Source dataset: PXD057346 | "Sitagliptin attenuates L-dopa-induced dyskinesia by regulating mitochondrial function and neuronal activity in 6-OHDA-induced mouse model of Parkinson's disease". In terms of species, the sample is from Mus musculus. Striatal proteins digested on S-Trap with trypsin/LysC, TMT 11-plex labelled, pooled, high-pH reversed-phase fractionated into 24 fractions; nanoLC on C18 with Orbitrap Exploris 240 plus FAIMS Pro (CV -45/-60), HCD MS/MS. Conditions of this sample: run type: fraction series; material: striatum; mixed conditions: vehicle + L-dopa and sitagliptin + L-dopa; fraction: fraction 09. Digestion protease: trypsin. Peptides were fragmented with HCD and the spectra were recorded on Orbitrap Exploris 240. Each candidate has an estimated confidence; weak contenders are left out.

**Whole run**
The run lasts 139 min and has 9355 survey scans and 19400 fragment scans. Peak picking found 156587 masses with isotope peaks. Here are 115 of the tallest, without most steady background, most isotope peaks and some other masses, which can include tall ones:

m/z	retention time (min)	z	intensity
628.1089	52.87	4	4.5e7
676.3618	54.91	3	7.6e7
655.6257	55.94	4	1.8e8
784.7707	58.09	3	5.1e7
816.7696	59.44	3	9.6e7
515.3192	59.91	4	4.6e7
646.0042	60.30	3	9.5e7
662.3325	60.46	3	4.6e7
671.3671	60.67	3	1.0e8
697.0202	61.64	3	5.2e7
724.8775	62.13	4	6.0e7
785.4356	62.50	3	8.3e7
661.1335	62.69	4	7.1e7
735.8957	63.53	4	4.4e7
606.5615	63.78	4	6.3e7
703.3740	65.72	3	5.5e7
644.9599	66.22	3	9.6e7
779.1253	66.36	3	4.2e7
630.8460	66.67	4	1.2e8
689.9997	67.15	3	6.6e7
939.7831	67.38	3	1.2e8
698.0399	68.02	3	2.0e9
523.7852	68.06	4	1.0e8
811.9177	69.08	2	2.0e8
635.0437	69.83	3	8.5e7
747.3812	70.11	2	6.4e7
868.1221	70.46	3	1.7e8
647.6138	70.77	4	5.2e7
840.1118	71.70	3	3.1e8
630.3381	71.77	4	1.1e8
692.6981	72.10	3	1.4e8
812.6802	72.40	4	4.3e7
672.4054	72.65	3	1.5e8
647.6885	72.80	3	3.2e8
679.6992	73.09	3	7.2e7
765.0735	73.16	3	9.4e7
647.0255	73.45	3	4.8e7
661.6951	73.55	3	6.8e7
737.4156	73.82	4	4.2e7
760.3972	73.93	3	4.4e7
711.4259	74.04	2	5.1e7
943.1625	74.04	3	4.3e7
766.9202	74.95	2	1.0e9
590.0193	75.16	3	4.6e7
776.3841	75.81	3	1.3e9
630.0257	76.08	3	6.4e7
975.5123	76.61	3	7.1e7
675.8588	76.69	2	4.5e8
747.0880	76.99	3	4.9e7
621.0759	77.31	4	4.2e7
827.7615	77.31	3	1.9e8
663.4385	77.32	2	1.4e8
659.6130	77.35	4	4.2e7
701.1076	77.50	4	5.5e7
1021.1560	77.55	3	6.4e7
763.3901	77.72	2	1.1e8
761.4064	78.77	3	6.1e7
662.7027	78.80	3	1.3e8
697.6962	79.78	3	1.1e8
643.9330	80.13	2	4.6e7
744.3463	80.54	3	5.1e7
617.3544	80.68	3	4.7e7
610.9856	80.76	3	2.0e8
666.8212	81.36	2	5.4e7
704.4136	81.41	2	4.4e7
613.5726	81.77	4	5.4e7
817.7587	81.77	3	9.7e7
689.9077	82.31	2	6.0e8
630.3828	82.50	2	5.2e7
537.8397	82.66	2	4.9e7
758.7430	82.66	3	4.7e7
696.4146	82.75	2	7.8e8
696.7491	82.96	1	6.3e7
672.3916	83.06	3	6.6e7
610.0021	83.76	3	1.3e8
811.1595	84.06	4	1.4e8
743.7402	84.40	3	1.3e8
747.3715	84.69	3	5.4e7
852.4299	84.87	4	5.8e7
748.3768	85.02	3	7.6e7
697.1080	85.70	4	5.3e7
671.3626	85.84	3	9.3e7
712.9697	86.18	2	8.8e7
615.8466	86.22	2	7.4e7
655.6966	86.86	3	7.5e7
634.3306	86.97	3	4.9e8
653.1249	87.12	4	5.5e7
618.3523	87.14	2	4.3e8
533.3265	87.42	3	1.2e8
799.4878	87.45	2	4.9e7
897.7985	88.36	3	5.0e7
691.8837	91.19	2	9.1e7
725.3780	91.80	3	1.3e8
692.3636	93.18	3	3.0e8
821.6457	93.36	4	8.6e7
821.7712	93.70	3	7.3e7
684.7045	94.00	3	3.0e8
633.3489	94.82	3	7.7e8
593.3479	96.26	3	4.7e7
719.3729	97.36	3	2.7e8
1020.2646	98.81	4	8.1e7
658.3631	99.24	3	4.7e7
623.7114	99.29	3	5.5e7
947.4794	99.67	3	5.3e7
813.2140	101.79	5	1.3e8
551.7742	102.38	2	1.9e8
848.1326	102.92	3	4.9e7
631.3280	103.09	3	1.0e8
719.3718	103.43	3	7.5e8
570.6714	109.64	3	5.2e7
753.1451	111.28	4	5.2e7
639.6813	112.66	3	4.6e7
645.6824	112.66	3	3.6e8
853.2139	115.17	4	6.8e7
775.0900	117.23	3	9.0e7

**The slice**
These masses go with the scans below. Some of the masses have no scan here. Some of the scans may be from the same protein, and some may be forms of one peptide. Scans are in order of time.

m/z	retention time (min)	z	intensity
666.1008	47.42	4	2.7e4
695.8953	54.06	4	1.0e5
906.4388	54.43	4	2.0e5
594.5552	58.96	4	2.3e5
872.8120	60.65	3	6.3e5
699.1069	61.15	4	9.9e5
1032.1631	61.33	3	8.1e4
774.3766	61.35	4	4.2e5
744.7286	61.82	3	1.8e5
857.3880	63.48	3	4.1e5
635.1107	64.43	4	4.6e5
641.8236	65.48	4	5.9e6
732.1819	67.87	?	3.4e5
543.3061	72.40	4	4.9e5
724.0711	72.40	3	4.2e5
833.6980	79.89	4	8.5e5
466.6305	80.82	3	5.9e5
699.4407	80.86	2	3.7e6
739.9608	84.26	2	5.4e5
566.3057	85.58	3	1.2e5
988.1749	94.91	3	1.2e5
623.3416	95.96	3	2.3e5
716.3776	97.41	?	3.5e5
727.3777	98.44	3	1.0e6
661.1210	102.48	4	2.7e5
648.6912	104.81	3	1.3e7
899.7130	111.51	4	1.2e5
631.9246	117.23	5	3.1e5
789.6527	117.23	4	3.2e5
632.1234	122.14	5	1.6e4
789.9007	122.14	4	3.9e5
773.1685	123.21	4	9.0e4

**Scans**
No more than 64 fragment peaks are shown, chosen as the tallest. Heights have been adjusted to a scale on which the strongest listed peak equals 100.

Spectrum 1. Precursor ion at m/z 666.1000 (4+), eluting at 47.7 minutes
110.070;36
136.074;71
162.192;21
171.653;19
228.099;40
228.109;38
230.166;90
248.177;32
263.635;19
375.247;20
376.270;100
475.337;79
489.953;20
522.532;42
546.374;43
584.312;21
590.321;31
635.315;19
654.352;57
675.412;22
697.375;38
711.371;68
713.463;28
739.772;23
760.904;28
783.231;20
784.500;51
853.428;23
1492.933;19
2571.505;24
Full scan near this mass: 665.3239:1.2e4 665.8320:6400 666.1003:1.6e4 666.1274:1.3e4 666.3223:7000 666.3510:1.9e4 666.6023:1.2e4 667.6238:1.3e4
Matches:
1) K(+229.16)LLEAHEEQNVDSYTEAVK(+229.16) [tentative]
2) (+229.16)-KLLEAHEEQNVDSYTEAVK(+229.16) [doubtful]
Localization is not certain.
Protein: Alpha-soluble NSF attachment protein (Napa, Q9DB05)
Peak annotations, assuming the first:
mz,ion
376.27,y1
475.34,y2
546.37,y3
675.41,y4
713.46,b4
784.50,b5
590.32,b8²⁺
654.35,b9²⁺
711.37,b10²⁺
760.90,b11²⁺
110.07,imm. H
136.07,imm. Y
230.17,whole tag

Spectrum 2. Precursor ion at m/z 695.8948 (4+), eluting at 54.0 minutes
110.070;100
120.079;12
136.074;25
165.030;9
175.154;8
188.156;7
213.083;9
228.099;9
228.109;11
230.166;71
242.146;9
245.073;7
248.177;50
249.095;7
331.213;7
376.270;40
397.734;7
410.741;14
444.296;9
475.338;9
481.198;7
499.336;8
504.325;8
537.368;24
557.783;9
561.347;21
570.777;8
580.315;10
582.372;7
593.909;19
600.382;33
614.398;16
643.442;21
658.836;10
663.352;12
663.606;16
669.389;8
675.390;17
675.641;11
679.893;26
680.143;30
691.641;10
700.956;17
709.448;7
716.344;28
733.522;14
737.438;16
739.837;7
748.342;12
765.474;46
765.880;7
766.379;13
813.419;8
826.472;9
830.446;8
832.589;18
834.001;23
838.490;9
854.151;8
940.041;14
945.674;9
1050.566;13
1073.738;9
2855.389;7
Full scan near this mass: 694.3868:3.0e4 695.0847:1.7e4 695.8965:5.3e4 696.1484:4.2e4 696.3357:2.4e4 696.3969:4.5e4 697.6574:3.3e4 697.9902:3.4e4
Matches:
1) (+229.16)-VGLTHTM(+15.99)EHEDVIQIVK(+229.16)K(+229.16) [confident]
Protein: Developmentally-regulated GTP-binding protein 2 (Drg2, Q9QXB9)
Peak annotations:
mz,ion
376.27,y1
733.52,y2
832.59,y3
945.67,y4
1073.74,y5
537.37,y5²⁺
593.91,y6²⁺
643.44,y7²⁺
700.96,y8²⁺
765.47,y9²⁺
834.00,y10²⁺
499.34,b3
600.38,b4
737.44,b5
838.49,b6
557.78,b8²⁺
748.34,b11²⁺
582.37,b4-H2O
410.74,b6-H2O²⁺
1050.57,b8-CH4SO
709.45,a5
679.89,precursor-CH4SO⁴⁺
691.64,precursor-NH3⁴⁺
242.15,internal IQ
245.07,internal ED
481.20,internal HEDV
110.07,imm. H
230.17,whole tag
680.14,precursor-CH4SO⁴⁺ iso1

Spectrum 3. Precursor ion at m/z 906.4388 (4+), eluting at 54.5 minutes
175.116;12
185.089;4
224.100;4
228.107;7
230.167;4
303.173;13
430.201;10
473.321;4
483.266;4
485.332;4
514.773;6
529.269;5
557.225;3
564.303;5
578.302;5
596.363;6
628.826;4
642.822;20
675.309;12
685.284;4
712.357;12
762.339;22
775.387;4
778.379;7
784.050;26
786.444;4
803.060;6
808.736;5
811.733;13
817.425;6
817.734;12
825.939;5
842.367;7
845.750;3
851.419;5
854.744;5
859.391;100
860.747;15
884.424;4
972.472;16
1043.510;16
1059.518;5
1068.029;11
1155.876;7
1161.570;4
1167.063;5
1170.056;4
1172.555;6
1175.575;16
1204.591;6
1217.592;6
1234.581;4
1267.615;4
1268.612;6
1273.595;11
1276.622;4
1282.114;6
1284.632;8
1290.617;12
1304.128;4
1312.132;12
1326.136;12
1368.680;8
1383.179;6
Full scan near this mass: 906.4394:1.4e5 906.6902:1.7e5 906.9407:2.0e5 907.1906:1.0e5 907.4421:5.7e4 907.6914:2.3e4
Matches:
1) (+229.16)-VRQPEGC(+57.02)VEPLRPQSGN(+0.98)TNTEALPSGWEQR [tentative]
2) (+229.16)-VRQPEGC(+57.02)VEPLRPQSGNTN(+0.98)TEALPSGWEQR [doubtful]
3) (+229.16)-VRQPEGC(+57.02)VEPLRPQ(+0.98)SGNTNTEALPSGWEQR [doubtful]
Localization is not certain.
Protein: NEDD4-like E3 ubiquitin-protein ligase WWP1 (Wwp1, Q8BZZ3)
Peak annotations, assuming the first:
mz,ion
175.12,y1
303.17,y2
675.31,y5
762.34,y6
859.39,y7
430.20,y7²⁺
972.47,y8
1043.51,y9
1172.56,y10
1273.60,y11
1170.06,y21²⁺
1234.58,y22²⁺
485.33,b2
578.30,b8²⁺
1284.63,b9
642.82,b9²⁺
825.94,b12²⁺
1068.03,b17²⁺
712.36,b17³⁺
1175.58,b19²⁺
784.05,b19³⁺
817.73,b20³⁺
1290.62,b21²⁺
860.75,b21³⁺
1326.14,b22²⁺
884.42,b22³⁺
842.37,y7-NH3
596.36,b3-NH3
1267.62,b9-NH3
817.43,b12-NH3²⁺
1059.52,b17-NH3²⁺
1167.06,b19-NH3²⁺
1217.59,b20-NH3²⁺
1282.11,b21-NH3²⁺
185.09,internal PS
557.23,internal PSGWE
685.28,internal PSGWEQ
230.17,whole tag
1268.61,b9-NH3 iso1

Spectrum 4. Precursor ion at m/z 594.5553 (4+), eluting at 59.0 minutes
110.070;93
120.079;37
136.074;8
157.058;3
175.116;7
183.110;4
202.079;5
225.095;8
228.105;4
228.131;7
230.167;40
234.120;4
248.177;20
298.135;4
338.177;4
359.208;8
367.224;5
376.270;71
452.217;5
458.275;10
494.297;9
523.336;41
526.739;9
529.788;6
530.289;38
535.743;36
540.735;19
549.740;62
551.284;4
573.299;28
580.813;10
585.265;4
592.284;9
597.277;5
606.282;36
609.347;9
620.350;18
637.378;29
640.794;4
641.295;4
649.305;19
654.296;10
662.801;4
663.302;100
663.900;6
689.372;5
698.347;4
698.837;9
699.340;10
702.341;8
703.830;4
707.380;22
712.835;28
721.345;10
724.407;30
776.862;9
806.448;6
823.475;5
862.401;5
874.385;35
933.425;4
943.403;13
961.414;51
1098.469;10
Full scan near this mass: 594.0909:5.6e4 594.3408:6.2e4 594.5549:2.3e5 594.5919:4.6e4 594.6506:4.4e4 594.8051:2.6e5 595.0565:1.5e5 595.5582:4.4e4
Matches:
1) (+229.16)-EVDEGDSHLNVQVSNFK(+229.16) [confident]
Protein: Metadherin (Mtdh, F6ZQL0)
Peak annotations:
mz,ion
376.27,y1
523.34,y2
637.38,y3
724.41,y4
823.48,y5
359.21,b1
458.28,b2
573.30,b3
702.34,b4
874.39,b6
961.41,b7
1098.47,b8
549.74,b8²⁺
606.28,b9²⁺
663.30,b10²⁺
712.84,b11²⁺
776.86,b12²⁺
620.35,y3-NH3
707.38,y4-NH3
806.45,y5-NH3
943.40,b7-H2O
540.74,b8-H2O²⁺
597.28,b9-H2O²⁺
654.30,b10-H2O²⁺
703.83,b11-H2O²⁺
933.43,a7
202.08,internal SN
225.10,internal SH
228.13,internal LN
338.18,internal SHL
452.22,internal SHLN
110.07,imm. H
120.08,imm. F
230.17,whole tag

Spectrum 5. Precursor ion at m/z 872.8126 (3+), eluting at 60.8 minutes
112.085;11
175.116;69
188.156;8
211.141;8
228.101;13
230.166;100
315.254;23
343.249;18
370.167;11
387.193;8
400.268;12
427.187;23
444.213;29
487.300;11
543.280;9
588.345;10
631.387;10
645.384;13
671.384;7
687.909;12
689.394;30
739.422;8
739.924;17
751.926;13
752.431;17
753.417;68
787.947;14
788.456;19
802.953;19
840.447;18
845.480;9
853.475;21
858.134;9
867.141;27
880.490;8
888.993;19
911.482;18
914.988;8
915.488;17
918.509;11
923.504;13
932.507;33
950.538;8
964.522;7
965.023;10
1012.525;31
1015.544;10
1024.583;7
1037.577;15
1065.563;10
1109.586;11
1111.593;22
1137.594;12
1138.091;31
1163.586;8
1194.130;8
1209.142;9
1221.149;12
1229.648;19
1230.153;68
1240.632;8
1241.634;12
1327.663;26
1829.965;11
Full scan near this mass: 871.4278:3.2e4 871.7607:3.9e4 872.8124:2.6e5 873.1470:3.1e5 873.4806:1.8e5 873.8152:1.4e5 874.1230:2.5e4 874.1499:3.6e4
Matches:
1) (+229.16)-LGSTTVGSK(+229.16)SEVTASPLVGPDR [confident]
Protein: Serine/threonine-protein kinase MARK1 (Mark1, Q8VHJ5)
Peak annotations:
mz,ion
175.12,y1
387.19,y3
444.21,y4
543.28,y5
753.42,y7
840.45,y8
911.48,y9
1012.53,y10
1111.59,y11
1240.63,y12
1327.66,y13
914.99,y16²⁺
964.52,y17²⁺
1065.56,y19²⁺
1137.59,y21²⁺
343.25,b1
400.27,b2
487.30,b3
588.35,b4
689.39,b5
788.46,b6
845.48,b7
932.51,b8
645.38,b9²⁺
802.95,b12²⁺
853.48,b13²⁺
888.99,b14²⁺
1037.58,b17²⁺
370.17,y3-NH3
427.19,y4-NH3
671.38,b5-H2O
880.49,b14-NH3²⁺
923.50,b15-H2O²⁺
315.25,a1
867.14,precursor-NH3³⁺
211.14,internal PL
112.09,imm. R-NH3
230.17,whole tag
915.49,y16²⁺ iso1
965.02,y17²⁺ iso1
1138.09,y21²⁺ iso1
1241.63,y12 iso1

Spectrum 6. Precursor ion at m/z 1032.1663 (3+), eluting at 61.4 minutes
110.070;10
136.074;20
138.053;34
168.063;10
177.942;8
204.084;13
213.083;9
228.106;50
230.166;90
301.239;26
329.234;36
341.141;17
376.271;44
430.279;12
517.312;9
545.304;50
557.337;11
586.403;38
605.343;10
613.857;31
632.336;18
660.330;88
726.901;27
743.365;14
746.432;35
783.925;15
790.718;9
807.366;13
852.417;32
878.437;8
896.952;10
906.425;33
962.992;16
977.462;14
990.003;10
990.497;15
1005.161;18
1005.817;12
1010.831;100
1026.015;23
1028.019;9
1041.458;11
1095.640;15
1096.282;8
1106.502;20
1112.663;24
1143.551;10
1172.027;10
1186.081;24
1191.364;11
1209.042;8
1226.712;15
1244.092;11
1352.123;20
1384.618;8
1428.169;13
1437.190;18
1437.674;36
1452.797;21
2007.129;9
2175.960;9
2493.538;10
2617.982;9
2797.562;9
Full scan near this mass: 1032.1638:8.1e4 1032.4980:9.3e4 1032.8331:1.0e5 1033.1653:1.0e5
Matches:
1) (+229.16)-VTDDM(+15.99)YAEQTENPENPLRC(+57.02)PIK(+229.16) [confident]
Protein: Transcriptional regulator QRICH1 (Qrich1, Q3UA37)
Peak annotations:
mz,ion
376.27,y1
586.40,y3
746.43,y4
1112.66,y7
1226.71,y8
613.86,y8²⁺
1452.80,y10
726.90,y10²⁺
783.93,y11²⁺
962.99,y14²⁺
329.23,b1
430.28,b2
545.30,b3
660.33,b4
807.37,b5
1041.46,b7
1095.64,y7-NH3
605.34,y8-NH3²⁺
743.37,b5-CH4SO
906.43,b6-CH4SO
977.46,b7-CH4SO
1106.50,b8-CH4SO
301.24,a1
517.31,a3
632.34,a4
1010.83,precursor-CH4SO³⁺
341.14,internal ENP
136.07,imm. Y
230.17,whole tag

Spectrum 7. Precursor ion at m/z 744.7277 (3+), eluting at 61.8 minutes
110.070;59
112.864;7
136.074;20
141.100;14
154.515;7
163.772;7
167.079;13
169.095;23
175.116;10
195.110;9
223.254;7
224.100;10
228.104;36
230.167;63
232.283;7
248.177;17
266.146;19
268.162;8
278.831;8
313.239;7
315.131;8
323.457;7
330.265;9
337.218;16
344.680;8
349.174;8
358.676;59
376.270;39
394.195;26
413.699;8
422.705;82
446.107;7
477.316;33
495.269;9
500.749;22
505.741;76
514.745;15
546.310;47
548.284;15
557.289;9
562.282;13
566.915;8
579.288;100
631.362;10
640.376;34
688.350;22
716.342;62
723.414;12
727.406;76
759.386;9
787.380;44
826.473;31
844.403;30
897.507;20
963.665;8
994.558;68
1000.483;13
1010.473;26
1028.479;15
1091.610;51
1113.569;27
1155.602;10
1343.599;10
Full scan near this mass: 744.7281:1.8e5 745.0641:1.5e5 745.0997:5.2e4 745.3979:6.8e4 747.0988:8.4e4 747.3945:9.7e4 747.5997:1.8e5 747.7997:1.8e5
Matches:
1) (+229.16)-FSDHAGPSIPPAVSYTK(+229.16) [confident]
Protein: Serine/threonine-protein kinase MARK1 (Mark1, Q8VHJ5)
Peak annotations:
mz,ion
376.27,y1
477.32,y2
640.38,y3
727.41,y4
826.47,y5
897.51,y6
994.56,y7
1091.61,y8
546.31,y8²⁺
579.29,b3
716.34,b4
358.68,b4²⁺
787.38,b5
394.20,b5²⁺
844.40,b6
422.71,b6²⁺
1028.48,b8
514.75,b8²⁺
413.70,b6-H2O²⁺
1010.47,b8-H2O
505.74,b8-H2O²⁺
562.28,b9-H2O²⁺
688.35,a4
759.39,a5
1000.48,a8
141.10,internal PA-CO
169.10,internal PA
195.11,internal PP
266.15,internal PPA
268.16,internal PAV
110.07,imm. H
136.07,imm. Y
230.17,whole tag

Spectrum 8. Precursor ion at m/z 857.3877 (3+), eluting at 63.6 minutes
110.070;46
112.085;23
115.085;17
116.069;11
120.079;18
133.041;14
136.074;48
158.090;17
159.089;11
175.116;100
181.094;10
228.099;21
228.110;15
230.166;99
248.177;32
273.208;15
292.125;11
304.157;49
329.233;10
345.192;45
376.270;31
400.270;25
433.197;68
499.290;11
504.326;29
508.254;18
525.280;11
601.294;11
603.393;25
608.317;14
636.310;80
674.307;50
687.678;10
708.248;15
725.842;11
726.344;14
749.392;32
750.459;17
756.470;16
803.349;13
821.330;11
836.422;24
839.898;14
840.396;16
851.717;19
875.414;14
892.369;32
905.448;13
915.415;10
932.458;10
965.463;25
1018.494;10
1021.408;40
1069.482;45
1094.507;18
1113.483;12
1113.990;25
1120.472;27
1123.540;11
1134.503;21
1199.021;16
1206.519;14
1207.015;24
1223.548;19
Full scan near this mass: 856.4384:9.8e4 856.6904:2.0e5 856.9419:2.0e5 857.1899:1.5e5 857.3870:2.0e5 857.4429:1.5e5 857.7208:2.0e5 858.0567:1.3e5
Matches:
1) (+229.16)-DYQLSEEEARVEALC(+57.02)DEER [confident]
Protein: Splicing factor, suppressor of white-apricot homolog (Sfswap, Q3USH5)
Peak annotations:
mz,ion
175.12,y1
304.16,y2
433.20,y3
708.25,y5
821.33,y6
892.37,y7
1021.41,y8
1120.47,y9
674.31,y11²⁺
803.35,y13²⁺
1113.48,y18²⁺
345.19,b1
508.25,b2
636.31,b3
749.39,b4
836.42,b5
965.46,b6
1094.51,b7
1223.55,b8
725.84,b10²⁺
839.90,b12²⁺
875.41,b13²⁺
1069.48,b16²⁺
158.09,y1-NH3
1206.52,b8-NH3
608.32,a3
851.72,precursor-NH3³⁺
292.13,internal YQ
112.09,imm. R-NH3
133.04,imm. C(cam)
136.07,imm. Y
230.17,whole tag
726.34,b10²⁺ iso1
840.40,b12²⁺ iso1
1113.99,y18²⁺ iso1

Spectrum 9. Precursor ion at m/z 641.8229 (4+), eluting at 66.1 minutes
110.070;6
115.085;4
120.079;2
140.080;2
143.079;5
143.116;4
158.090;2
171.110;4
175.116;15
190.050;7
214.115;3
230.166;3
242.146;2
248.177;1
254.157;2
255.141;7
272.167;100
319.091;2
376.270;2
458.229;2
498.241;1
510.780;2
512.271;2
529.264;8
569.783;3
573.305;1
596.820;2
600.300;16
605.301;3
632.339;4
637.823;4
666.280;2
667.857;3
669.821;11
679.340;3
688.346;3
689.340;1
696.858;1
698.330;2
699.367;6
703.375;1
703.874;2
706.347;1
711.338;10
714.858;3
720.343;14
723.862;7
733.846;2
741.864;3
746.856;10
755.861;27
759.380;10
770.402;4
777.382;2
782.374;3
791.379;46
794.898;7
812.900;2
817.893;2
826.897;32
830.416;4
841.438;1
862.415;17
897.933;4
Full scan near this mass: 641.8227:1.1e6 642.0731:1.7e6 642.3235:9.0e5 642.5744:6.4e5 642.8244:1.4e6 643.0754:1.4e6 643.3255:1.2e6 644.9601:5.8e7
Matches:
1) (+42.01)-M(+15.99)EPLHK(+229.16)DAETAAAAAAVAAADPR [confident]
Protein: Protein stum homolog (Stum, Q0VBF8)
Peak annotations:
mz,ion
175.12,y1
272.17,y2
458.23,y4
529.26,y5
600.30,y6
699.37,y7
770.40,y8
841.44,y9
190.05,b1
319.09,b2
666.28,b5
512.27,b6²⁺
569.78,b7²⁺
605.30,b8²⁺
669.82,b9²⁺
720.34,b10²⁺
755.86,b11²⁺
791.38,b12²⁺
826.90,b13²⁺
862.42,b14²⁺
897.93,b15²⁺
679.34,b18³⁺
158.09,y1-NH3
254.16,y2-H2O
255.14,y2-NH3
711.34,b10-H2O²⁺
746.86,b11-H2O²⁺
782.37,b12-H2O²⁺
817.89,b13-H2O²⁺
115.09,internal AA-CO
143.08,internal AA
143.12,internal AV-CO
171.11,internal AV
214.12,internal AAA
242.15,internal AAV
110.07,imm. H
230.17,whole tag

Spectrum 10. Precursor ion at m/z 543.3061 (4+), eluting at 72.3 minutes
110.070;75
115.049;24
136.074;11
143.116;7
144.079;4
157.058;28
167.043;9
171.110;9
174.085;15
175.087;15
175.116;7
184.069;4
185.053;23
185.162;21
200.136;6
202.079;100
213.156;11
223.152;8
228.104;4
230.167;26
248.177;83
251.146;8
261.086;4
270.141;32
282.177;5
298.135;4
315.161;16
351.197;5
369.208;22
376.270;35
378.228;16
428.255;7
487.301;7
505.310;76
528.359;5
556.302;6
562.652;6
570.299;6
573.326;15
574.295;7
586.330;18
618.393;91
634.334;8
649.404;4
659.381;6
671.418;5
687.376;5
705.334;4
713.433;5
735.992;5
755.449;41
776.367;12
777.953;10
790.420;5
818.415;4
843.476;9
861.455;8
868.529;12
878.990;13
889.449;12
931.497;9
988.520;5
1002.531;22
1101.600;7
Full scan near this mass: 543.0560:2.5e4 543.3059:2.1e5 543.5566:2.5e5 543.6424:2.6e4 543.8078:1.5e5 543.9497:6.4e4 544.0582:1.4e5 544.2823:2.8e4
Matches:
1) (+229.16)-SNLVAMEQSILHLEK(+229.16) [fairly confident]
Protein: Protein diaphanous homolog 2 (Diaph2, O70566)
Peak annotations:
mz,ion
376.27,y1
505.31,y2
618.39,y3
755.45,y4
378.23,y4²⁺
868.53,y5
487.30,y2-H2O
889.45,b14-NH3²⁺
110.07,imm. H
230.17,whole tag

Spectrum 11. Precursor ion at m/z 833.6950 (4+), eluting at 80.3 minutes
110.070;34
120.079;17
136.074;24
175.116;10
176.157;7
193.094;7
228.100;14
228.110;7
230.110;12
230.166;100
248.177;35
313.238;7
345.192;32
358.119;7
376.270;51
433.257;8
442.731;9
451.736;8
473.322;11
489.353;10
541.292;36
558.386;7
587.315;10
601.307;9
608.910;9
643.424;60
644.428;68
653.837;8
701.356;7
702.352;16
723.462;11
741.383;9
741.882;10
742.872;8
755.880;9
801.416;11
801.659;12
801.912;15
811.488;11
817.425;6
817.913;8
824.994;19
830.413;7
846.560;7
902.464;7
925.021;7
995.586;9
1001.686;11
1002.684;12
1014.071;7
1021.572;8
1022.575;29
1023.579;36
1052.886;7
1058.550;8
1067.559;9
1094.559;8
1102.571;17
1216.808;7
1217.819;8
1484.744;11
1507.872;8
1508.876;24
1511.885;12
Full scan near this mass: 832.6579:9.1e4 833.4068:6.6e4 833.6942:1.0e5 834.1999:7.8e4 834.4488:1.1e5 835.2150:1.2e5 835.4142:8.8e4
Matches:
1) (+229.16)-N(+0.98)AGQTVTIIAQYK(+229.16)PEEYSRFEAK(+229.16) [fairly confident]
Protein: Disks large homolog 4 (Dlg4, Q62108)
Peak annotations:
mz,ion
376.27,y1
1484.74,y10
742.87,y10²⁺
1102.57,y14²⁺
345.19,b1
601.31,b4
702.35,b5
801.42,b6
902.46,b7
1058.55,y13-NH3²⁺
120.08,imm. F
136.07,imm. Y
230.17,whole tag

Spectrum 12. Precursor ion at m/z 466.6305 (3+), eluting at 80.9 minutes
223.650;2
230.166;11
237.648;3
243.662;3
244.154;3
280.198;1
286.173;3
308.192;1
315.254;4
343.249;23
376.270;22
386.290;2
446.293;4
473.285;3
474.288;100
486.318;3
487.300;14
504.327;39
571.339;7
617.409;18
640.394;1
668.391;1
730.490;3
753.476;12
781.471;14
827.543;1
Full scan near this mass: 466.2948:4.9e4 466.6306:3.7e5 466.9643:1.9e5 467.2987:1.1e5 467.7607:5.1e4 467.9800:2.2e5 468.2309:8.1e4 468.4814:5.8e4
Matches:
1) (+229.16)-LMPPLIQK(+229.16) [confident]
Protein: Transportin-2 (Tnpo2, Q99LG2) (or a close relative)
Peak annotations:
mz,ion
376.27,y1
504.33,y2
617.41,y3
730.49,y4
827.54,y5
343.25,b1
474.29,b2
571.34,b3
668.39,b4
781.47,b5
486.32,y2-H2O
487.30,y2-NH3
244.15,y2-NH3²⁺
315.25,a1
446.29,a2
640.39,a4
753.48,a5
308.19,internal PPL
230.17,whole tag

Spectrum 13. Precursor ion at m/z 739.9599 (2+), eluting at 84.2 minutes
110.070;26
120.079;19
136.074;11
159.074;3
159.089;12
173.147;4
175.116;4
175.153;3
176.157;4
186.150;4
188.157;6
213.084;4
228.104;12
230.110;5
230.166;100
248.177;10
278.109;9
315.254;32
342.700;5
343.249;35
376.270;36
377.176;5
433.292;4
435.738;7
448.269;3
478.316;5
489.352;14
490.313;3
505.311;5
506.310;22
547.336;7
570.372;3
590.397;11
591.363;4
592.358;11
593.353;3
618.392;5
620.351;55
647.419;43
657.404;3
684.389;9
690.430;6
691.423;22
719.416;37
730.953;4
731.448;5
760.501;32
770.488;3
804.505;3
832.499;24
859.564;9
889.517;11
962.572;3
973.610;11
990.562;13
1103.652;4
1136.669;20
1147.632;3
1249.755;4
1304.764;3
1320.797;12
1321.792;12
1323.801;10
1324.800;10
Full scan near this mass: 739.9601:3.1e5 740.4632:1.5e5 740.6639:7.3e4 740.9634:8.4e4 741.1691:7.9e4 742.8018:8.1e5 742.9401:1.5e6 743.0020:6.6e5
Matches:
1) (+229.16)-IYNVIGTLK(+229.16) [confident]
Protein: Glutamate carboxypeptidase 2 (Folh1, O35409)
Peak annotations:
mz,ion
376.27,y1
489.35,y2
590.40,y3
647.42,y4
760.50,y5
859.56,y6
973.61,y7
1136.67,y8
343.25,b1
506.31,b2
620.35,b3
719.42,b4
832.50,b5
889.52,b6
990.56,b7
1103.65,b8
315.25,a1
478.32,a2
592.36,a3
691.42,a4
804.51,a5
962.57,a7
730.95,precursor-H2O²⁺
731.45,precursor-NH3²⁺
159.07,internal GT
278.11,internal YN
377.18,internal YNV
136.07,imm. Y
230.17,whole tag

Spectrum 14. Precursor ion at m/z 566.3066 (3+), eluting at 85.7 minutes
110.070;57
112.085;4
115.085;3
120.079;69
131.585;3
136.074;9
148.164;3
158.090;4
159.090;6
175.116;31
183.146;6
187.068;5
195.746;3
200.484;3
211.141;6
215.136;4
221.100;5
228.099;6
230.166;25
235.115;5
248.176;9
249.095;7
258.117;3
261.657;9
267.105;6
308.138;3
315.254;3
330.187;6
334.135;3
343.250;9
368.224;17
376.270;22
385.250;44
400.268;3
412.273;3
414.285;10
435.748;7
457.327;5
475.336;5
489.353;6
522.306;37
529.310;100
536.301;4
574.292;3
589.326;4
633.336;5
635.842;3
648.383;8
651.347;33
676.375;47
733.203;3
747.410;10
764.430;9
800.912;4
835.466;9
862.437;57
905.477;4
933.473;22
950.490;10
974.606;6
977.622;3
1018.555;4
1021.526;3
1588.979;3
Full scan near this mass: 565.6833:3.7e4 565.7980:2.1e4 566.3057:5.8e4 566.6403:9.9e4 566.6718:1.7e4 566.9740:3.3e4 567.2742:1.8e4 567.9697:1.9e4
Matches:
1) (+229.16)-LADFADALEHPLR [confident]
Protein: Sodium channel protein type 8 subunit alpha (Scn8a, Q9WTU3)
Peak annotations:
mz,ion
175.12,y1
385.25,y3
522.31,y4
261.66,y4²⁺
651.35,y5
764.43,y6
835.47,y7
950.49,y8
1021.53,y9
343.25,b1
414.29,b2
529.31,b3
676.38,b4
747.41,b5
862.44,b6
933.47,b7
158.09,y1-NH3
368.22,y3-NH3
633.34,y5-H2O
315.25,a1
648.38,a4
905.48,a7
183.15,internal PL-CO
187.07,internal AD
211.14,internal PL
235.12,internal HP
249.10,internal EH-H2O
267.11,internal EH
334.14,internal ADF
110.07,imm. H
112.09,imm. R-NH3
120.08,imm. F
230.17,whole tag

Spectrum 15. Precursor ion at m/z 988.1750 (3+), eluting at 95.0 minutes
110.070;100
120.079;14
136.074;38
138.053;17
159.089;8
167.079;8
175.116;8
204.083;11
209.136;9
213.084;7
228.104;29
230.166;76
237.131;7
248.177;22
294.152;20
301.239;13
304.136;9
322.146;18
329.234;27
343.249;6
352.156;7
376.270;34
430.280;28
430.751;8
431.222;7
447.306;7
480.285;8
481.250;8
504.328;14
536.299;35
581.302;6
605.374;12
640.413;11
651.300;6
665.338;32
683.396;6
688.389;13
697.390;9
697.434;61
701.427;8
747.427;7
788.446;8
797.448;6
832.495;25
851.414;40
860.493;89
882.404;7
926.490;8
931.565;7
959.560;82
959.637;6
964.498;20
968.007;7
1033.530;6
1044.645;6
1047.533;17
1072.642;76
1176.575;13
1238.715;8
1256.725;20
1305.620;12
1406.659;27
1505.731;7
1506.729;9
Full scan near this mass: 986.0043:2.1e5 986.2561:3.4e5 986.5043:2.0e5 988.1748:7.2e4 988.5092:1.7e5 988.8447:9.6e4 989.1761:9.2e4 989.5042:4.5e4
Matches:
1) (+229.16)-VTPLGYVLPSHVTEEM(+15.99)LWEC(+57.02)K(+229.16) [confident]
Protein: Transcriptional regulator QRICH1 (Qrich1, Q3UA37)
Peak annotations:
mz,ion
376.27,y1
536.30,y2
665.34,y3
851.41,y4
964.50,y5
329.23,b1
430.28,b2
640.41,b4
697.43,b5
860.49,b6
959.56,b7
1072.64,b8
1256.73,b10
697.39,b11²⁺
797.45,b13²⁺
926.49,b15²⁺
1047.53,y6-CH4SO
1176.58,y7-CH4SO
1305.62,y8-CH4SO
1406.66,y9-CH4SO
1505.73,y10-CH4SO
1238.72,b10-H2O
688.39,b11-H2O²⁺
788.45,b13-H2O²⁺
301.24,a1
832.50,a6
931.57,a7
1044.65,a8
209.14,internal HV-CO
237.13,internal HV
304.14,internal PSH-H2O
322.15,internal PSH
431.22,internal PLGY
651.30,internal PSHVTE
110.07,imm. H
136.07,imm. Y
159.09,imm. W
230.17,whole tag
1506.73,y10-CH4SO iso1

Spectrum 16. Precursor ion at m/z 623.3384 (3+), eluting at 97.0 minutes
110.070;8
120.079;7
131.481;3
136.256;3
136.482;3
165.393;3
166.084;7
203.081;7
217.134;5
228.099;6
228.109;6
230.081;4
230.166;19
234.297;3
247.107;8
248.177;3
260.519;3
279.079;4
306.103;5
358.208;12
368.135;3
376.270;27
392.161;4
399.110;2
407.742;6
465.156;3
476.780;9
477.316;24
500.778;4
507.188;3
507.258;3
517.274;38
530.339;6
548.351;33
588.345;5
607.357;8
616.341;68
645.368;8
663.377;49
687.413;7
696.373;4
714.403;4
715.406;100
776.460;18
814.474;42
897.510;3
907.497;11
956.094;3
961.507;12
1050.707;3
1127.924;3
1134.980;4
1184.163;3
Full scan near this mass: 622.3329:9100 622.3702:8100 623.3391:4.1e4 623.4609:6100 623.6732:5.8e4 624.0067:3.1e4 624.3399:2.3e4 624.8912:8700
Matches:
1) (+229.16)-TADVVVM(+15.99)MLDATK(+229.16) [confident]
Protein: Developmentally-regulated GTP-binding protein 2 (Drg2, Q9QXB9)
Peak annotations:
mz,ion
376.27,y1
477.32,y2
548.35,y3
663.38,y4
776.46,y5
907.50,y6
517.27,b3
616.34,b4
715.41,b5
814.47,b6
961.51,b7
530.34,y3-H2O
645.37,y4-H2O
897.51,b7-CH4SO
588.35,a4
687.41,a5
247.11,internal VM(+15.99)
279.08,internal M(+15.99)M
392.16,internal M(+15.99)ML
507.19,internal M(+15.99)MLD
230.17,whole tag

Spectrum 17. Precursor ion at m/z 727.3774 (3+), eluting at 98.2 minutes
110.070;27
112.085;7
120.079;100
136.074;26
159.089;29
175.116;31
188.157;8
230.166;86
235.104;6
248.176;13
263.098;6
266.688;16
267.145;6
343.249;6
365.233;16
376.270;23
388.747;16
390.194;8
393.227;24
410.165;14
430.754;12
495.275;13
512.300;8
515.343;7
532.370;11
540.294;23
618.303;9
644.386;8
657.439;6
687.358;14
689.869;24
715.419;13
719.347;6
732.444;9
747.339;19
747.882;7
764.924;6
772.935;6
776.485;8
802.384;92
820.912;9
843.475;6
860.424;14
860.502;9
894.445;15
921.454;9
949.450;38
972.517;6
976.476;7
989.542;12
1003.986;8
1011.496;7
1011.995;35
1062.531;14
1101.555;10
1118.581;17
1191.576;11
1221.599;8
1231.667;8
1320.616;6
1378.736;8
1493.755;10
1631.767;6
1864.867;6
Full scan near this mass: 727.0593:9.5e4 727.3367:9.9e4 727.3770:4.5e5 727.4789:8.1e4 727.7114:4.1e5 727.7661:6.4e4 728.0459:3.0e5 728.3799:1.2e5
Matches:
1) (+229.16)-YFFDFLEEQAEK(+229.16)R [confident]
Protein: Plexin-D1 (Plxnd1, Q3UH93)
Peak annotations:
mz,ion
175.12,y1
532.37,y2
266.69,y2²⁺
732.44,y4
860.50,y5
430.75,y5²⁺
989.54,y6
495.28,y6²⁺
1118.58,y7
1231.67,y8
1378.74,y9
689.87,y9²⁺
1493.76,y10
820.91,y11²⁺
894.45,y12²⁺
393.23,b1
540.29,b2
687.36,b3
802.38,b4
949.45,b5
1062.53,b6
1191.58,b7
1320.62,b8
515.34,y2-NH3
644.39,y3-NH3
715.42,y4-NH3
843.48,y5-NH3
972.52,y6-NH3
1101.56,y7-NH3
365.23,a1
512.30,a2
921.45,a5
235.10,internal FD-CO
263.10,internal FD
390.19,internal FLE
410.17,internal FFD
112.09,imm. R-NH3
120.08,imm. F
136.07,imm. Y
230.17,whole tag

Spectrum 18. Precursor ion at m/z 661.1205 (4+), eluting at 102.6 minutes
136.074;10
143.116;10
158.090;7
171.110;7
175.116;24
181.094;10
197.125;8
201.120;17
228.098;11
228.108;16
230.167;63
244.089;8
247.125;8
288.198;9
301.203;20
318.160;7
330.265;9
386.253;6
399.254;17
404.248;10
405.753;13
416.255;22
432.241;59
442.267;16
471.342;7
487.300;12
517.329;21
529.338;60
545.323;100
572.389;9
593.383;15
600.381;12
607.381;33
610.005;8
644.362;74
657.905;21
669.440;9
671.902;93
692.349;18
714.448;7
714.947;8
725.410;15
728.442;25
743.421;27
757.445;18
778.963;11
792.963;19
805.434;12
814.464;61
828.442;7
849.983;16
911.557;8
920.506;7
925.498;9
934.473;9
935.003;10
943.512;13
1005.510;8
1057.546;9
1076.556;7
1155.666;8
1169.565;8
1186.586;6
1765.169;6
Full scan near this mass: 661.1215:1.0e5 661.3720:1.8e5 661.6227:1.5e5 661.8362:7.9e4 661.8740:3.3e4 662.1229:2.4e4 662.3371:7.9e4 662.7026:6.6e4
Matches:
1) (+229.16)-AMLPTLK(+229.16)EIENEGLDIQLR [confident]
Protein: Protein diaphanous homolog 2 (Diaph2, O70566)
Peak annotations:
mz,ion
175.12,y1
288.20,y2
416.26,y3
529.34,y4
644.36,y5
757.45,y6
814.46,y7
943.51,y8
1057.55,y9
1186.59,y10
301.20,b1
432.24,b2
545.32,b3
743.42,b5
607.38,b7²⁺
671.90,b8²⁺
728.44,b9²⁺
792.96,b10²⁺
849.98,b11²⁺
158.09,y1-NH3
925.50,y8-H2O
1169.57,y10-NH3
725.41,b5-H2O
404.25,a2
517.33,a3
143.12,internal GL-CO
171.11,internal GL
244.09,internal EN
471.34,internal LK(+229.16)
487.30,internal K(+229.16)E
572.39,internal TLK(+229.16)
600.38,internal LK(+229.16)E
669.44,internal PTLK(+229.16)
911.56,internal PTLK(+229.16)EI
230.17,whole tag

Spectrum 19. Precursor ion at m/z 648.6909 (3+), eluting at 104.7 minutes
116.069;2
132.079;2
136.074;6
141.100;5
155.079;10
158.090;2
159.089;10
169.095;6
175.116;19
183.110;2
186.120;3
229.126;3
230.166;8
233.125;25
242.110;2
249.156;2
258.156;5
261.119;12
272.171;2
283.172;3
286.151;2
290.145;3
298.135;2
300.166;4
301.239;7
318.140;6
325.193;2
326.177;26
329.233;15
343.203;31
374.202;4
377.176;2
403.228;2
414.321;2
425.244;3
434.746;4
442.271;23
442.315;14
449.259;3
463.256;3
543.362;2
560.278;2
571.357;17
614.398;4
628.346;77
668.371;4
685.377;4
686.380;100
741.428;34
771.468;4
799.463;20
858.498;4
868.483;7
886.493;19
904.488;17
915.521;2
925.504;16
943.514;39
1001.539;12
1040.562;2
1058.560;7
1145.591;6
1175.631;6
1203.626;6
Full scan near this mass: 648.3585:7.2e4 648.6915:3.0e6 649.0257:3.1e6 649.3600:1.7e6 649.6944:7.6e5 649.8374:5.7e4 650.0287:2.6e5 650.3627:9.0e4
Matches:
1) (+229.16)-VIEDLSGPYIWVPAR [confident]
Protein: Disks large homolog 4 (Dlg4, Q62108)
Peak annotations:
mz,ion
175.12,y1
343.20,y3
442.27,y4
628.35,y5
741.43,y6
904.49,y7
1001.54,y8
1058.56,y9
1145.59,y10
329.23,b1
442.32,b2
571.36,b3
686.38,b4
799.46,b5
886.49,b6
943.51,b7
1040.56,b8
1203.63,b9
158.09,y1-NH3
229.13,y2-NH3
325.19,y3-H2O
326.18,y3-NH3
425.24,y4-NH3
668.37,b4-H2O
868.48,b6-H2O
925.50,b7-H2O
301.24,a1
414.32,a2
543.36,a3
771.47,a5
858.50,a6
915.52,a7
1175.63,a9
141.10,internal PA-CO
155.08,internal GP
169.10,internal PA
233.13,internal PY-CO
242.11,internal SGP
258.16,internal WV-CO
261.12,internal PY
272.17,internal IW-CO
286.15,internal WV
300.17,internal IW
318.14,internal GPY
374.20,internal PYI
560.28,internal PYIW
136.07,imm. Y
159.09,imm. W
230.17,whole tag

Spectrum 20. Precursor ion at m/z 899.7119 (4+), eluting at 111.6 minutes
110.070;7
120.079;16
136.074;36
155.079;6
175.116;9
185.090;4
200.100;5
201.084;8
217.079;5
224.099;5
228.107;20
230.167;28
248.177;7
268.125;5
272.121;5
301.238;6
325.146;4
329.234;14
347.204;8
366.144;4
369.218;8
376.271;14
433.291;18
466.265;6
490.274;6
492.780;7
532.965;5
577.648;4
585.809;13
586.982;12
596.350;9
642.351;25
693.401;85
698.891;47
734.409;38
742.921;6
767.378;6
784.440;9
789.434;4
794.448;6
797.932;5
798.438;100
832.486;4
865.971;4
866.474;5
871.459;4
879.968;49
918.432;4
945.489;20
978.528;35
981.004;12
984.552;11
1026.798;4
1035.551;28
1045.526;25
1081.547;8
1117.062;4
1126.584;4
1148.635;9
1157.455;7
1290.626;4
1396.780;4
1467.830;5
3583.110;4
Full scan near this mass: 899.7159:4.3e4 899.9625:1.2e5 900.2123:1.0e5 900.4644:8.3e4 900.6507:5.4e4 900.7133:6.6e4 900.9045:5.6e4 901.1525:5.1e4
Matches:
1) (+229.16)-VPSRVTN(+0.98)GELLAQYMAEAASELGPSTPYGK(+229.16) [fairly confident]
Protein: Endophilin-B2 (Sh3glb2, Q8R3V5)
Peak annotations:
mz,ion
376.27,y1
433.29,y2
596.35,y3
693.40,y4
347.20,y4²⁺
794.45,y5
978.53,y7
1035.55,y8
1148.64,y9
329.23,b1
984.55,b7
492.78,b7²⁺
585.81,b9²⁺
642.35,b10²⁺
1396.78,b11
698.89,b11²⁺
734.41,b12²⁺
798.44,b13²⁺
879.97,b14²⁺
945.49,b15²⁺
981.00,b16²⁺
1045.53,b17²⁺
789.43,b13-H2O²⁺
871.46,b14-NH3²⁺
301.24,a1
155.08,internal GP
185.09,internal PS
200.10,internal AQ
201.08,internal AE
217.08,internal TN(+0.98)
272.12,internal AEA
366.14,internal YMA
136.07,imm. Y
230.17,whole tag

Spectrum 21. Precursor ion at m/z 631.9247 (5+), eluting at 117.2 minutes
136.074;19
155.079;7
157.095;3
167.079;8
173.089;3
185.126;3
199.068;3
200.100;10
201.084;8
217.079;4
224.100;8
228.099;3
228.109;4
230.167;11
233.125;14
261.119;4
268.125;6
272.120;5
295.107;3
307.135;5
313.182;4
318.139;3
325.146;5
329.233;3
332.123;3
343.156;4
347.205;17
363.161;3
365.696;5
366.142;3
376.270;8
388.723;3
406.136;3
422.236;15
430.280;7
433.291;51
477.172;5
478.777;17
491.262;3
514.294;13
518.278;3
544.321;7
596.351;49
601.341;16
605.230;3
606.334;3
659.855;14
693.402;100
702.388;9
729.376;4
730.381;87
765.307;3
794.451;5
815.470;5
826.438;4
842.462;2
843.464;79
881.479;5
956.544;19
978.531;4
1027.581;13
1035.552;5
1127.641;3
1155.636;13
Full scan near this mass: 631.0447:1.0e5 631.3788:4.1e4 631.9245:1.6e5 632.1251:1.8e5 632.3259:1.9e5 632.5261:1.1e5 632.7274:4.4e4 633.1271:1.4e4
Relative to scan 20, the neutral mass is about 440.23 Da lighter. The peaks in common include that scan's y1, y2, y3, y4, y4²⁺, y5, y7 and y8. Moved by the same mass: that scan's b7 to 544.32 (b3 here), b11 to 956.54 (b7 here).
Matches:
1) (+229.16)-VTNGELLAQYMAEAASELGPSTPYGK(+229.16) [confident]
Protein: Endophilin-B2 (Sh3glb2, Q8R3V5)
Peak annotations:
mz,ion
376.27,y1
433.29,y2
596.35,y3
693.40,y4
347.21,y4²⁺
794.45,y5
881.48,y6
978.53,y7
1035.55,y8
518.28,y8²⁺
329.23,b1
430.28,b2
544.32,b3
601.34,b4
730.38,b5
843.46,b6
956.54,b7
1027.58,b8
1155.64,b9
388.72,y5-H2O²⁺
826.44,b6-NH3
702.39,a5
815.47,a6
1127.64,a9
155.08,internal GP
173.09,internal AE-CO
185.13,internal LA
199.07,internal SE-H2O
200.10,internal AQ
201.08,internal AE
217.08,internal SE
233.13,internal PY-CO
261.12,internal PY
272.12,internal AEA
295.11,internal YM
313.18,internal LAQ
318.14,internal PYG
332.12,internal MAE
343.16,internal AEAA
363.16,internal AQY
366.14,internal YMA
136.07,imm. Y
230.17,whole tag

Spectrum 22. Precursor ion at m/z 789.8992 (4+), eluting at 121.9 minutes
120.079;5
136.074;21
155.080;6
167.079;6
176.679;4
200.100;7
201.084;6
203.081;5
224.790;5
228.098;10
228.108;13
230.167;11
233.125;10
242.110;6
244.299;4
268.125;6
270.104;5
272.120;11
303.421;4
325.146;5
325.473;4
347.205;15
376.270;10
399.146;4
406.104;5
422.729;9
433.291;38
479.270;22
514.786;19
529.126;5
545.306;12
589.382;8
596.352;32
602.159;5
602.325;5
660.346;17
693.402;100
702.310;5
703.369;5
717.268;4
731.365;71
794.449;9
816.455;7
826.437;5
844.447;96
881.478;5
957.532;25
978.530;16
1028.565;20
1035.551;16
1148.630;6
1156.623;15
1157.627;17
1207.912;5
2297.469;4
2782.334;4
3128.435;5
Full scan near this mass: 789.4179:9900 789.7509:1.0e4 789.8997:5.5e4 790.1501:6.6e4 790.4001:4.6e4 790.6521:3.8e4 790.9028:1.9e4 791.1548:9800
Relative to scan 21, this peptide measures about 0.98 Da heavier. Shared peaks include that scan's y2, y3, y4, y4²⁺, y5, y6, y7 and y8. Moved by the same mass: scan 21's b3 to 545.31, b4 to 602.33, b5 to 731.37, b6 to 844.45, b7 to 957.53.
Matches:
1) (+229.16)-VTN(+0.98)GELLAQYMAEAASELGPSTPYGK(+229.16) [fairly confident]
Protein: Endophilin-B2 (Sh3glb2, Q8R3V5)
Peak annotations:
mz,ion
376.27,y1
433.29,y2
596.35,y3
693.40,y4
347.21,y4²⁺
794.45,y5
881.48,y6
978.53,y7
1035.55,y8
1148.63,y9
545.31,b3
602.33,b4
731.37,b5
844.45,b6
957.53,b7
1028.57,b8
1156.62,b9
826.44,b6-H2O
703.37,a5
816.46,a6
155.08,internal GP
200.10,internal AQ
201.08,internal AE
203.08,internal MA
242.11,internal GPS
272.12,internal AEA
136.07,imm. Y
230.17,whole tag
1157.63,b9 iso1

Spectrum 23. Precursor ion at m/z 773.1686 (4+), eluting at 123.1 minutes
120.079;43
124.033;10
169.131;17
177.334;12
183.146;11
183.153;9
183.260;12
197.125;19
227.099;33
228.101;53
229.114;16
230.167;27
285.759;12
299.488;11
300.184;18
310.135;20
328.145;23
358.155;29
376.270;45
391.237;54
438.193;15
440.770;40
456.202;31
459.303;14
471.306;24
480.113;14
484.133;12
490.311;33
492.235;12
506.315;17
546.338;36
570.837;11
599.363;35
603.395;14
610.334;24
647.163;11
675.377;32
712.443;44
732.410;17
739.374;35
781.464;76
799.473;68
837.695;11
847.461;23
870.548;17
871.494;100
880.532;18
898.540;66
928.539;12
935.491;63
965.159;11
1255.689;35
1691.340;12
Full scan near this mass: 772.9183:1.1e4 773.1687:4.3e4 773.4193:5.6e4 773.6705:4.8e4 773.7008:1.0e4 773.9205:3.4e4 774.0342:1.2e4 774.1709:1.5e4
Matches:
1) (+229.16)-IGAQLSVLEDLALFPETQPVESM(+15.99)K(+229.16) [fairly confident]
Protein: Semaphorin-4F (Sema4f, Q9Z123)
Peak annotations:
mz,ion
376.27,y1
610.33,y3
739.37,y4
935.49,y6
471.31,b3
599.36,b4
712.44,b5
799.47,b6
898.54,b7
1255.69,b10
459.30,y2-CH4SO
546.34,y3-CH4SO
675.38,y4-CH4SO
871.49,y6-CH4SO
781.46,b6-H2O
880.53,b7-H2O
870.55,a7
300.18,internal LSV
310.14,internal PET-H2O
328.15,internal PET
358.16,internal LED
456.20,internal PETQ
120.08,imm. F
230.17,whole tag

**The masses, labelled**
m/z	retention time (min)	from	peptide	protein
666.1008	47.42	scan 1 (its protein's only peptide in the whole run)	K(+229.16)LLEAHEEQNVDSYTEAVK(+229.16) (site uncertain)	Napa (rests on one peptide)
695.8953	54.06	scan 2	(+229.16)-VGLTHTM(+15.99)EHEDVIQIVK(+229.16)K(+229.16)	Drg2
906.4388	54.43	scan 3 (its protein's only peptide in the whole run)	(+229.16)-VRQPEGC(+57.02)VEPLRPQSGN(+0.98)TNTEALPSGWEQR (site uncertain)	Wwp1 (rests on one peptide)
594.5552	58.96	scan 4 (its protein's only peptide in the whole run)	(+229.16)-EVDEGDSHLNVQVSNFK(+229.16)	Mtdh (rests on one peptide)
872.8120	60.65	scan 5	(+229.16)-LGSTTVGSK(+229.16)SEVTASPLVGPDR	Mark1
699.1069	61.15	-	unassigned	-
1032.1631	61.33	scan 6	(+229.16)-VTDDM(+15.99)YAEQTENPENPLRC(+57.02)PIK(+229.16)	Qrich1
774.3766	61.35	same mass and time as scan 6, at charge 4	(+229.16)-VTDDM(+15.99)YAEQTENPENPLRC(+57.02)PIK(+229.16)	Qrich1
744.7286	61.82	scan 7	(+229.16)-FSDHAGPSIPPAVSYTK(+229.16)	Mark1
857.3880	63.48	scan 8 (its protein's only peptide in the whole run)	(+229.16)-DYQLSEEEARVEALC(+57.02)DEER	Sfswap (rests on one peptide)
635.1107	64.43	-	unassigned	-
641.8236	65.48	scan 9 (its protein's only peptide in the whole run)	(+42.01)-M(+15.99)EPLHK(+229.16)DAETAAAAAAVAAADPR	Stum (rests on one peptide)
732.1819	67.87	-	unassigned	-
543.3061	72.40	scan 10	(+229.16)-SNLVAMEQSILHLEK(+229.16)	Diaph2
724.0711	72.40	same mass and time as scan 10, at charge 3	(+229.16)-SNLVAMEQSILHLEK(+229.16)	Diaph2
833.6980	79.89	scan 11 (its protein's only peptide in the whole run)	(+229.16)-N(+0.98)AGQTVTIIAQYK(+229.16)PEEYSRFEAK(+229.16)	Dlg4 (rests on one peptide)
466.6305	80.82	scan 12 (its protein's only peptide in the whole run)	(+229.16)-LMPPLIQK(+229.16)	Tnpo2 (or a close relative) (rests on one peptide)
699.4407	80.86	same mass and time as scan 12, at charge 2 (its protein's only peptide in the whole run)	(+229.16)-LMPPLIQK(+229.16)	Tnpo2 (or a close relative) (rests on one peptide)
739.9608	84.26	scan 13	(+229.16)-IYNVIGTLK(+229.16)	Folh1
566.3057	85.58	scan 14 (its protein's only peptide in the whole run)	(+229.16)-LADFADALEHPLR	Scn8a (rests on one peptide)
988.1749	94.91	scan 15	(+229.16)-VTPLGYVLPSHVTEEM(+15.99)LWEC(+57.02)K(+229.16)	Qrich1
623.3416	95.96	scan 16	(+229.16)-TADVVVM(+15.99)MLDATK(+229.16)	Drg2
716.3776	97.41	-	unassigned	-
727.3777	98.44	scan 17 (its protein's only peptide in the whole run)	(+229.16)-YFFDFLEEQAEK(+229.16)R	Plxnd1 (rests on one peptide)
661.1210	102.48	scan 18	(+229.16)-AMLPTLK(+229.16)EIENEGLDIQLR	Diaph2
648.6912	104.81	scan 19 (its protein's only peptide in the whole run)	(+229.16)-VIEDLSGPYIWVPAR	Dlg4 (rests on one peptide)
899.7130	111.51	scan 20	(+229.16)-VPSRVTN(+0.98)GELLAQYMAEAASELGPSTPYGK(+229.16)	Sh3glb2
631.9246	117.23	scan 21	(+229.16)-VTNGELLAQYMAEAASELGPSTPYGK(+229.16)	Sh3glb2
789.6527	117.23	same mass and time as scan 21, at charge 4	(+229.16)-VTNGELLAQYMAEAASELGPSTPYGK(+229.16)	Sh3glb2
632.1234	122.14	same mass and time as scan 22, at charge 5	(+229.16)-VTN(+0.98)GELLAQYMAEAASELGPSTPYGK(+229.16)	Sh3glb2
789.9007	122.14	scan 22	(+229.16)-VTN(+0.98)GELLAQYMAEAASELGPSTPYGK(+229.16)	Sh3glb2
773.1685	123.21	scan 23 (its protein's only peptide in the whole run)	(+229.16)-IGAQLSVLEDLALFPETQPVESM(+15.99)K(+229.16)	Sema4f (rests on one peptide)

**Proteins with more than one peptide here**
- Scans 2 and 16: 2 peptides of Developmentally-regulated GTP-binding protein 2 (Drg2, Q9QXB9). These scans cover residues 139-151 and 347-364 of its 364 residues.
- Scans 5 and 7: 2 peptides of Serine/threonine-protein kinase MARK1 (Mark1, Q8VHJ5). These scans cover residues 422-438 and 461-482 of its 795 residues.
- Scans 6 and 15: 2 peptides of Transcriptional regulator QRICH1 (Qrich1, Q3UA37). These scans cover residues 593-613 and 684-705 of its 777 residues.
- Scans 10 and 18: 2 peptides of Protein diaphanous homolog 2 (Diaph2, O70566). These scans cover residues 359-377 and 911-925 of its 1098 residues.
- Scans 11 and 19: 2 peptides of Disks large homolog 4 (Dlg4, Q62108). These scans cover residues 381-403 and 707-721 of its 724 residues.
- Scans 20, 21 and 22: 2 peptides of Endophilin-B2 (Sh3glb2, Q8R3V5). These scans cover residues 84-113 of its 400 residues.